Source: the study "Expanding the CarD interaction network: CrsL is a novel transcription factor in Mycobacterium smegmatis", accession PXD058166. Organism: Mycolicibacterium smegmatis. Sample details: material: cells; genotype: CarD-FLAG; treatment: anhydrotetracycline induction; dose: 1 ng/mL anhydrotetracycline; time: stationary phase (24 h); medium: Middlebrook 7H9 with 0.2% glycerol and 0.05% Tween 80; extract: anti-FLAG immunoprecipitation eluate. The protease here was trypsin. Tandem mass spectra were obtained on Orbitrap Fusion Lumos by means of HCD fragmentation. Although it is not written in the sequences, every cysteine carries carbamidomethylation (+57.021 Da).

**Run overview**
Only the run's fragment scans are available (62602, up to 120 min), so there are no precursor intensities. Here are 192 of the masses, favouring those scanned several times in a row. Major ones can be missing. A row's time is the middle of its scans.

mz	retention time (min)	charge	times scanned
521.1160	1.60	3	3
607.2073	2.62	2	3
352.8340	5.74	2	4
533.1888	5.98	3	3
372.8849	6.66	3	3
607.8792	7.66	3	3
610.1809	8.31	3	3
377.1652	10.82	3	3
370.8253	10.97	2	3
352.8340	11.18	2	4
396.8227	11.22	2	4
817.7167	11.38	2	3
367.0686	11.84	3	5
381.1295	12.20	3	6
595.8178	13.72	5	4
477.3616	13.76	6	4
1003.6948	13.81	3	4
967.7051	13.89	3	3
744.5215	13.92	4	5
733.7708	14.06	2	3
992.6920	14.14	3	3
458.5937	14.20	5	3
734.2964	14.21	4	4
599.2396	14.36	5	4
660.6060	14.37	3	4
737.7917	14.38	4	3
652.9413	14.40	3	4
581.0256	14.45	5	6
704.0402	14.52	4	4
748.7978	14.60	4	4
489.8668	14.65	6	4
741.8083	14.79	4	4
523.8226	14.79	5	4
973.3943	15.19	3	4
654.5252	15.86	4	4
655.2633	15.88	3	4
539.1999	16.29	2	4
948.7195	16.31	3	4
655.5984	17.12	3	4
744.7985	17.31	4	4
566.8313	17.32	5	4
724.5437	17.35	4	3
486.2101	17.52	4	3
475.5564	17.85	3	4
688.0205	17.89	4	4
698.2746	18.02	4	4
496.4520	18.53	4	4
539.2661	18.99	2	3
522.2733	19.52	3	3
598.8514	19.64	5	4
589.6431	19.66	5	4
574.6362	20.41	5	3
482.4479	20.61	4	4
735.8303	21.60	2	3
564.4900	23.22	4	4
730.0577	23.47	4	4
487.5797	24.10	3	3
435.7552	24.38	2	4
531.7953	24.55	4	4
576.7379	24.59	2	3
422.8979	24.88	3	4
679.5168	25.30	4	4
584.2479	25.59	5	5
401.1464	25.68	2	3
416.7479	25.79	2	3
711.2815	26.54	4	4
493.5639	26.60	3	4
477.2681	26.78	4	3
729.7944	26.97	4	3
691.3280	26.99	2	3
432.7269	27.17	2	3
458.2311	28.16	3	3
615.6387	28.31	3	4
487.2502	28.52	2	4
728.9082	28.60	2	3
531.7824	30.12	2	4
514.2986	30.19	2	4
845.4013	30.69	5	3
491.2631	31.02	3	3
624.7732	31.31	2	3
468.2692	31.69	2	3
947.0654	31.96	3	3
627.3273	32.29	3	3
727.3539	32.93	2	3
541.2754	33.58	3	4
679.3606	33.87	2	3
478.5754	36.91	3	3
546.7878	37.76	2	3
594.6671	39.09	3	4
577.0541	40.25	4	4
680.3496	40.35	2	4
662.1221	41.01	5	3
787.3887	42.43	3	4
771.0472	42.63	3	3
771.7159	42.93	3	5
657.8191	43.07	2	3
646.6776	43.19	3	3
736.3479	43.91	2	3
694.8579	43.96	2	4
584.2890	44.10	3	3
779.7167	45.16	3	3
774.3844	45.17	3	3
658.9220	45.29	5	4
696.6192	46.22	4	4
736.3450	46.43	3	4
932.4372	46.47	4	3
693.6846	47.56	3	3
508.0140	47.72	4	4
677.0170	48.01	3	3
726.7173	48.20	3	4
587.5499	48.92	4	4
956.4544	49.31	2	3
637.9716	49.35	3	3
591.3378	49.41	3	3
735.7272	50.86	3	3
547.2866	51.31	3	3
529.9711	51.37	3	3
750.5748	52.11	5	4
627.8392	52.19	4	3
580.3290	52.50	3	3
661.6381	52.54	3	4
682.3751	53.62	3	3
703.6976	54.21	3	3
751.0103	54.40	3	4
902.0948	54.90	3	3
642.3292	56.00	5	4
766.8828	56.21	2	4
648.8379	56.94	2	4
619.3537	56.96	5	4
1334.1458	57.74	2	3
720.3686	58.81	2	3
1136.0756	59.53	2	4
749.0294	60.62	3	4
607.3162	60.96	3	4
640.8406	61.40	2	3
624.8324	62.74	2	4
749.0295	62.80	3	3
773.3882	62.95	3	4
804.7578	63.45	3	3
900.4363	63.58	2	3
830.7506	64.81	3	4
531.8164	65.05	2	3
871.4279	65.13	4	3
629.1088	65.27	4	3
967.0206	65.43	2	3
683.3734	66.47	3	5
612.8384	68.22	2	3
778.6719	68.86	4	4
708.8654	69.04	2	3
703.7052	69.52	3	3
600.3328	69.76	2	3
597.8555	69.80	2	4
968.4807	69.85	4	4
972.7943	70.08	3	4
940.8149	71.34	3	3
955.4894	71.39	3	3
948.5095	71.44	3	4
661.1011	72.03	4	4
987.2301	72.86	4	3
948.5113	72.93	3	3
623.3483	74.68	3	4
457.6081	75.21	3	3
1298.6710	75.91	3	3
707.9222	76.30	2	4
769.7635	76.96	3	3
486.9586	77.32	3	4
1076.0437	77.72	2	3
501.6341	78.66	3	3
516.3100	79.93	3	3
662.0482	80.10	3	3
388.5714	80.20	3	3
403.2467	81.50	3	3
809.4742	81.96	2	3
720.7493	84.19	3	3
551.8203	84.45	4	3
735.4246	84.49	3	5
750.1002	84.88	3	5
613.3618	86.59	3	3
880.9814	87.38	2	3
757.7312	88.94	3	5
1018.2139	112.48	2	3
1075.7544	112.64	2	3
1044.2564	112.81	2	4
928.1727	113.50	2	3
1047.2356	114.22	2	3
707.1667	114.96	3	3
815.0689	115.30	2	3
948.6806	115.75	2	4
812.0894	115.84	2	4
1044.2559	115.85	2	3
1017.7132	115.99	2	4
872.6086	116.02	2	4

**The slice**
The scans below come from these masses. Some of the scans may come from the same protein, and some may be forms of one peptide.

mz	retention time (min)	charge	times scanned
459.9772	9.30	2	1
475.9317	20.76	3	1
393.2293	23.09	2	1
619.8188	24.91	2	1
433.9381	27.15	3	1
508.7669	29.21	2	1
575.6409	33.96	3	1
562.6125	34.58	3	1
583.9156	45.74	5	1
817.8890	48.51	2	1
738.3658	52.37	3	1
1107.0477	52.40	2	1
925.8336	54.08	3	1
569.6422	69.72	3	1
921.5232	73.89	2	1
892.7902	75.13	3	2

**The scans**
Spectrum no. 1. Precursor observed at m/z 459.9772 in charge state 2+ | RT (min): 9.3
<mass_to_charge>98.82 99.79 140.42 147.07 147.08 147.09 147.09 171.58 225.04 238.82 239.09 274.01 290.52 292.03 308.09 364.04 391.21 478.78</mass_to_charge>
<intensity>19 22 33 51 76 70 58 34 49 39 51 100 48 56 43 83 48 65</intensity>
Proposed sequence: not identified

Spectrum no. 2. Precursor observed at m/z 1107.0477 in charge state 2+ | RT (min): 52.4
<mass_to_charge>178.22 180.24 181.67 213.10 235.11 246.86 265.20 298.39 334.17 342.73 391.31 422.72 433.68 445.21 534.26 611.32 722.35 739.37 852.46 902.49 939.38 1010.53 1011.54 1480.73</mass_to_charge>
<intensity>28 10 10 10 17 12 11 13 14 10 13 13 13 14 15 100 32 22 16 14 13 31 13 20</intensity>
Proposed sequence: SFVEAAQGNDAISAIQPGFYK
How sure: fairly high
Source protein: Endolytic murein transglycosylase (mltG, A0QWQ6)
Fragment ions: 235.11 b2 | 334.17 b3 | 445.21 b4-18 | 534.26 b5 | 611.32 y5 | 722.35 y6-17 | 739.37 y6 | 852.46 y7 | 1010.53 y9 | 1480.73 y14

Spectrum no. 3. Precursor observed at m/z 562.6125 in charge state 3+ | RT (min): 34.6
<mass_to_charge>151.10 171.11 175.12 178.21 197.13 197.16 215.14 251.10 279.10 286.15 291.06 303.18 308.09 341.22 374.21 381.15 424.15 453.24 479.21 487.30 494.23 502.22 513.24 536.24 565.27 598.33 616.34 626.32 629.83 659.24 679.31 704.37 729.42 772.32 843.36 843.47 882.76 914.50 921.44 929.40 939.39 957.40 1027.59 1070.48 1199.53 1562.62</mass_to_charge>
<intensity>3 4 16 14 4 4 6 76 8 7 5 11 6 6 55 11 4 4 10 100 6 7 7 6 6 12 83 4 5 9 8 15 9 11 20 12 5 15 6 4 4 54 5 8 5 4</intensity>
Proposed sequence: DYDQHLANIEIAQR
How sure: high
Source protein: Endolytic murein transglycosylase (mltG, A0QWQ6)
Fragment ions: 175.12 y1 | 251.10 a2 | 279.10 b2 | 286.15 y2-17 | 303.18 y2 | 374.21 y3 | 381.15 internal DQH | 479.21 b8^2 | 487.30 y4 | 494.23 internal DQHL | 598.33 y5-18 | 616.34 y5 | 659.24 b5 | 704.37 y12^2 | 729.42 y6 | 772.32 b6 | 843.36 b7 | 843.47 y7 | 914.50 y8 | 929.40 a8 | 939.39 b8-18 | 957.40 b8 | 1027.59 y9 | 1070.48 b9 | 1199.53 b10

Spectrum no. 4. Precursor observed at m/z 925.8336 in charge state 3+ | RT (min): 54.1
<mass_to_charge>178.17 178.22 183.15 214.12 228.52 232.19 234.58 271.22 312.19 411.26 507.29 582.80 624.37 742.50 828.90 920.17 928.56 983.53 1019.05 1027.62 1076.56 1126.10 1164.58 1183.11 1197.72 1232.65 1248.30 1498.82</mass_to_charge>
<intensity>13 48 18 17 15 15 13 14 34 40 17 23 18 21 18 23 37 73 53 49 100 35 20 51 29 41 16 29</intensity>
Proposed sequence: TPIVNVDAPDAALADDAVVAATRPSVVK
How sure: fairly high
Source protein: Membrane-associated serine protease (MSMEI_6024, I7GFH5)
Fragment ions: 214.12 internal VN | 312.19 b3 | 411.26 b4 | 507.29 b5-18 | 624.37 b6 | 928.56 y9 | 983.53 y20^2 | 1019.05 y21^2 | 1027.62 y10 | 1076.56 y22^2 | 1126.10 y23^2 | 1164.58 b12 | 1183.11 y24^2 | 1197.72 y12 | 1232.65 y25^2 | 1498.82 y15

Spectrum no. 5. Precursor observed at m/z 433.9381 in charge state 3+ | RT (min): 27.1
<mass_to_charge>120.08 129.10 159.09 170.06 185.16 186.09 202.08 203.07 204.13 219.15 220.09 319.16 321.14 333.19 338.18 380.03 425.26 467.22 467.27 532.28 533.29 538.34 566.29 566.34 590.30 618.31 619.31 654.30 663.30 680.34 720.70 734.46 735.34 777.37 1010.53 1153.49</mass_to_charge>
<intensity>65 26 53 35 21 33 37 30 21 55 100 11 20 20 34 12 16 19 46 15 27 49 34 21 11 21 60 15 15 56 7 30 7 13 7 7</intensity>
Proposed sequence: RPVNVPVLHLR
How sure: fairly high
Source protein: Epoxide hydrolase EphE (ephE, I7FMD4)
Fragment ions: 425.26 y3 | 467.27 b4 | 538.34 y4 | 566.34 b5 | 734.46 y6

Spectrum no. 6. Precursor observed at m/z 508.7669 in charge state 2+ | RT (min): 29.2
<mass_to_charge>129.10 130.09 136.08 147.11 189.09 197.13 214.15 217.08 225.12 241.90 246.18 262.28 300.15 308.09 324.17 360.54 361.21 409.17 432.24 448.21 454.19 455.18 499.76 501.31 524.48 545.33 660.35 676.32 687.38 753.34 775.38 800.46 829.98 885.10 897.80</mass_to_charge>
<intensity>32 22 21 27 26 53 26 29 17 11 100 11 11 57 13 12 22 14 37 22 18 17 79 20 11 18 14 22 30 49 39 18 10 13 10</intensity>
Proposed sequence: QLDDIADVK
How sure: high
Source protein: Endolytic murein transglycosylase (mltG, A0QWQ6)
Fragment ions: 129.10 y1-18 | 130.09 y1-17 | 147.11 y1 | 214.15 a2 | 225.12 b2-17 | 246.18 y2 | 300.15 internal DIA | 361.21 y3 | 432.24 y4 | 454.19 b4-18 | 455.18 b4-17 | 499.76 parent-18^2 | 545.33 y5 | 660.35 y6 | 753.34 b7-18 | 775.38 y7

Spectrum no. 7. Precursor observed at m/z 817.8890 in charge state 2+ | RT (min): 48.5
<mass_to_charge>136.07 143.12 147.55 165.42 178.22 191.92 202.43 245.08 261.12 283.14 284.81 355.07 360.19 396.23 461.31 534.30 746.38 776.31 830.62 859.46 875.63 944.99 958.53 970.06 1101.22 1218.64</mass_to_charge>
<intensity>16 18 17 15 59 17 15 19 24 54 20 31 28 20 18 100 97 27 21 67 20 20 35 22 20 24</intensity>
Proposed sequence: GDEDPYVLPDPVYR
How sure: fairly high
Source protein: Epoxide hydrolase EphE (ephE, I7FMD4)
Fragment ions: 136.07 imm(Y) | 245.08 internal DE | 261.12 internal PY | 360.19 internal PYV | 534.30 y4 | 746.38 y6 | 776.31 b7 | 859.46 y7 | 958.53 y8 | 1218.64 y10

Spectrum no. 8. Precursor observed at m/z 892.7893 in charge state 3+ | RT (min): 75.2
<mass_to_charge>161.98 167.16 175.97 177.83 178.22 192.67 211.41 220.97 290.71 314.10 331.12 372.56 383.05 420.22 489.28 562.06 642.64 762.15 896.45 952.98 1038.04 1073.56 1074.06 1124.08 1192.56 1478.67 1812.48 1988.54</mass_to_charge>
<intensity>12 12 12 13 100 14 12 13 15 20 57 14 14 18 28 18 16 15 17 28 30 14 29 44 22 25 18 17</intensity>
Proposed sequence: TNDVTAGILSLISQASCVELDGEKR
How sure: fairly high
Source protein: Endolytic murein transglycosylase (mltG, A0QWQ6)
Fragment ions: 314.10 b3-17 | 331.12 b3 | 489.28 y4 | 896.45 y16^2 | 952.98 y17^2 | 1038.04 y19^2 | 1073.56 y20^2 | 1074.06 y20^2 iso1 | 1124.08 y21^2 | 1192.56 y10 | 1478.67 y13

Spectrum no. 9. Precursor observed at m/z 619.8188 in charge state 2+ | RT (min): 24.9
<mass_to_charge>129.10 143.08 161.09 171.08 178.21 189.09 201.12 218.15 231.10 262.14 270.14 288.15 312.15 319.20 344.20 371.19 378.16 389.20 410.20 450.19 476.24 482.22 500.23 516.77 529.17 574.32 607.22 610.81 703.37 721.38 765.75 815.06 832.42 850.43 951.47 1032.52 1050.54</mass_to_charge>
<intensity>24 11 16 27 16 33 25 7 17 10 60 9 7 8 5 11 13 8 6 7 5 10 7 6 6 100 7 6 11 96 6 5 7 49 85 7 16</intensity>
Proposed sequence: STVTEFPSATAK
How sure: high
Source protein: Large ribosomal subunit protein uL22 (rplV, A0QSD6)
Fragment ions: 129.10 y1-18 | 161.09 a2 | 171.08 b2-18 | 189.09 b2 | 201.12 y2-17 | 218.15 y2 | 231.10 internal TE | 270.14 b3-18 | 288.15 b3 | 319.20 y3 | 371.19 b4-18 | 378.16 internal TEF | 389.20 b4 | 476.24 y9^2 | 500.23 b5-18 | 516.77 y10-18^2 | 574.32 y6 | 610.81 parent-18^2 | 703.37 y7-18 | 721.38 y7 | 832.42 y8-18 | 850.43 y8 | 951.47 y9 | 1050.54 y10

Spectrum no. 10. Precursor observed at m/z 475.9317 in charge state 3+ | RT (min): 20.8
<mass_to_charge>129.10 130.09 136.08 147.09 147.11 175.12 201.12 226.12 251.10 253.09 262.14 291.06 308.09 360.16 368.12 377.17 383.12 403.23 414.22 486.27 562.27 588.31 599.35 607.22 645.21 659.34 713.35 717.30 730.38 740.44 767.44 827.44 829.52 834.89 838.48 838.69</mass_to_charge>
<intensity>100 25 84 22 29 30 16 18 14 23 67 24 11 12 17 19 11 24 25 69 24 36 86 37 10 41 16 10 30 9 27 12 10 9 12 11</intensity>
Proposed sequence: VRTEIPAANAVER
How sure: high
Source protein: Endolytic murein transglycosylase (mltG, A0QWQ6)
Fragment ions: 175.12 y1 | 403.23 y3 | 414.22 y8^2 | 486.27 b4 | 588.31 y5 | 599.35 b5 | 659.34 y6 | 713.35 y7-17 | 730.38 y7 | 767.44 b7 | 827.44 y8 | 838.48 b8

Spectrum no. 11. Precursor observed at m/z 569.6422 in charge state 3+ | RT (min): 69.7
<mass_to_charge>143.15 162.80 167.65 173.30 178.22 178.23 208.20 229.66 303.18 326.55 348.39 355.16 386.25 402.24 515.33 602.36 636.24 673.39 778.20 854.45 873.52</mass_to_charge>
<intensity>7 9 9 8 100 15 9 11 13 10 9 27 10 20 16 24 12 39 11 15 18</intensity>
Proposed sequence: MSPYEILTVASLVQR
How sure: fairly high
Source protein: Endolytic murein transglycosylase (mltG, A0QWQ6)
Fragment ions: 303.18 y2 | 402.24 y3 | 515.33 y4 | 602.36 y5 | 673.39 y6 | 873.52 y8

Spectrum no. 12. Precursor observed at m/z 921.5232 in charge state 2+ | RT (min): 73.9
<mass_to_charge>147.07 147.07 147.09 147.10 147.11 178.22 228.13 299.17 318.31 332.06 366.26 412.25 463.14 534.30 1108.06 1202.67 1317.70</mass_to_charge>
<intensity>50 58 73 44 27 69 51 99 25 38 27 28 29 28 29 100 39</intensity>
Proposed sequence: INALLDPGSFIEIGALAK
How sure: fairly high
Source protein: Propionyl-CoA carboxylase beta chain (MSMEG_6391, A0R616)
Fragment ions: 147.11 y1 | 228.13 b2 | 299.17 b3 | 412.25 b4 | 1202.67 y12 | 1317.70 y13

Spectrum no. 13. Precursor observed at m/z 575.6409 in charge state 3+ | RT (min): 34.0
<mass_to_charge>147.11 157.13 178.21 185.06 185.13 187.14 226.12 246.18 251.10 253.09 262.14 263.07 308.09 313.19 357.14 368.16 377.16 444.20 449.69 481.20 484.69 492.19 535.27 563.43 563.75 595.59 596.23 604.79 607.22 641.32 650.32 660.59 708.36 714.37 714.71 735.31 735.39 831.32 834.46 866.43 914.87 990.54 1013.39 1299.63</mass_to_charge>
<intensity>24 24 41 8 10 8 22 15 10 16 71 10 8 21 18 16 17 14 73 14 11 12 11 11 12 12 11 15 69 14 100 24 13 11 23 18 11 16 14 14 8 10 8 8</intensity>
Proposed sequence: AIQIPGAAHSALEYQR
How sure: fairly high
Source protein: Epoxide hydrolase EphE (ephE, I7FMD4)
Fragment ions: 157.13 a2 | 185.13 b2 | 226.12 internal PGA | 313.19 b3 | 641.32 y12-18^2 | 650.32 y12^2 | 708.36 y5 | 866.43 y7 | 1299.63 y12

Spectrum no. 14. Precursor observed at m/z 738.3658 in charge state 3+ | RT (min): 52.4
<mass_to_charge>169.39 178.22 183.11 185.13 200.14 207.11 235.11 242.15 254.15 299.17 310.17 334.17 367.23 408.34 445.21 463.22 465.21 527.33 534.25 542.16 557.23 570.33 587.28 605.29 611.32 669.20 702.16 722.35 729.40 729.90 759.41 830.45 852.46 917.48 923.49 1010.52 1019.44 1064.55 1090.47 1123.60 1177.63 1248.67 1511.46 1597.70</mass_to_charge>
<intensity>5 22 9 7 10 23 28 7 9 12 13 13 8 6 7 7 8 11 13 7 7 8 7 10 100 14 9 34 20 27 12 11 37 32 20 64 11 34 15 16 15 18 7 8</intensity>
Same neutral mass as scan 2, in a different charge state and at about the same time. The peaks in common include scan 2's b2, b3, b5, y5, y7 and y9.
Proposed sequence: SFVEAAQGNDAISAIQPGFYK
How sure: high
Source protein: Endolytic murein transglycosylase (mltG, A0QWQ6)
Fragment ions: 185.13 internal AI | 207.11 a2 | 235.11 b2 | 242.15 internal IQ | 310.17 y2 | 334.17 b3 | 445.21 b4-18 | 463.22 b4 | 465.21 internal PGFY | 534.25 b5 | 587.28 b6-18 | 605.29 b6 | 611.32 y5 | 722.35 y6-17 | 852.46 y7 | 923.49 y8 | 1010.52 y9 | 1019.44 b10 | 1090.47 b11 | 1123.60 y10
Apparently also in the isolation window: QVALFSATMPAAIR/2 at m/z 738.41, with 299.17 b3 | 527.33 y5 | 759.41 y7 | 830.45 y8 | 917.48 y9 | 1064.55 y10 | 1177.63 y11 | 1248.67 y12

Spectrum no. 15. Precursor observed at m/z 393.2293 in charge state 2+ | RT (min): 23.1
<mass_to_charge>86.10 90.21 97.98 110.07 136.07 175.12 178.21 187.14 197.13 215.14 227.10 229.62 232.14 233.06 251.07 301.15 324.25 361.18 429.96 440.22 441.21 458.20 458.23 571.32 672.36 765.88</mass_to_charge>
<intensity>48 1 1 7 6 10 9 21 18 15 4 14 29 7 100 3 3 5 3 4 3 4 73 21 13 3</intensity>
Proposed sequence: LTIPEGR
How sure: high
Source protein: Endolytic murein transglycosylase (mltG, A0QWQ6)
Fragment ions: 86.10 imm(L/I) | 175.12 y1 | 187.14 a2 | 197.13 b2-18 | 215.14 b2 | 227.10 internal PE | 229.62 y4^2 | 232.14 y2 | 361.18 y3 | 440.22 y4-18 | 441.21 y4-17 | 458.23 y4 | 571.32 y5 | 672.36 y6

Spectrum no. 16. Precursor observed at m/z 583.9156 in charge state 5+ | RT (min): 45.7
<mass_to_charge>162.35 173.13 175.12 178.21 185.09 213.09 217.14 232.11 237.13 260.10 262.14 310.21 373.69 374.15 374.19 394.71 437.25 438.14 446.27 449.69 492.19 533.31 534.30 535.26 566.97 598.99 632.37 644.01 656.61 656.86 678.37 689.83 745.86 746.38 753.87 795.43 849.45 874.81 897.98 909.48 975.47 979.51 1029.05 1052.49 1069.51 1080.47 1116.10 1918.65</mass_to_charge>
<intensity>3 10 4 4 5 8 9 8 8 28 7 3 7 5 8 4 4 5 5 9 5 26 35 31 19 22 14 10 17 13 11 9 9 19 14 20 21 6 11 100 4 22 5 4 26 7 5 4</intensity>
Proposed sequence: RPVNVPVLHLRGDEDPYVLPDPVYR
How sure: fairly high
Source protein: Epoxide hydrolase EphE (ephE, I7FMD4)
Fragment ions: 175.12 y1 | 237.13 b2-17 | 310.21 internal PVL | 373.69 y6^2 | 437.25 y3 | 534.30 y4 | 598.99 b16^3 | 746.38 y6 | 849.45 b15^2 | 897.98 b16^2 | 979.51 b17^2 | 1029.05 b18^2
Apparently also in the isolation window: VCNYVSWIK/2 at m/z 584.79, with 260.10 b2 | 374.15 b3 | 446.27 y3 | 533.31 y4 | 632.37 y5 | 795.43 y6 | 909.48 y7 | 1069.51 y8

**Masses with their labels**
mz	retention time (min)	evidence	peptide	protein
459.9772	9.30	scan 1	no label	-
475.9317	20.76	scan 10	VRTEIPAANAVER	mltG
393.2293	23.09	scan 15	LTIPEGR	mltG
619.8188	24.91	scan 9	STVTEFPSATAK	rplV
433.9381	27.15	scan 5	RPVNVPVLHLR	ephE
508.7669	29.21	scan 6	QLDDIADVK	mltG
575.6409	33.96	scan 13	AIQIPGAAHSALEYQR	ephE
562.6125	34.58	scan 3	DYDQHLANIEIAQR	mltG
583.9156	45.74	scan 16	RPVNVPVLHLRGDEDPYVLPDPVYR	ephE
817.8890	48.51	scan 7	GDEDPYVLPDPVYR	ephE
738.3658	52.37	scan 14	SFVEAAQGNDAISAIQPGFYK	mltG
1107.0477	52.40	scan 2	SFVEAAQGNDAISAIQPGFYK	mltG
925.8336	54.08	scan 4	TPIVNVDAPDAALADDAVVAATRPSVVK	Membrane-associated serine protease (I7GFH5)
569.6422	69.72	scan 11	MSPYEILTVASLVQR	mltG
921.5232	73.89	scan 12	INALLDPGSFIEIGALAK	Propionyl-CoA carboxylase beta chain (A0R616)
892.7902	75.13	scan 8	TNDVTAGILSLISQASCVELDGEKR	mltG

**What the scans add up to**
- Scans 2, 3, 6, 8, 10, 11, 14 and 15: 7 peptides of Endolytic murein transglycosylase (mltG, A0QWQ6). These scans cover residues 109-142, 153-193, 278-292 and 393-406 of its 414 residues.
- Scans 5, 7, 13 and 16: 4 peptides of Epoxide hydrolase EphE (ephE, I7FMD4). These scans cover residues 216-231 and 251-275 of its 316 residues.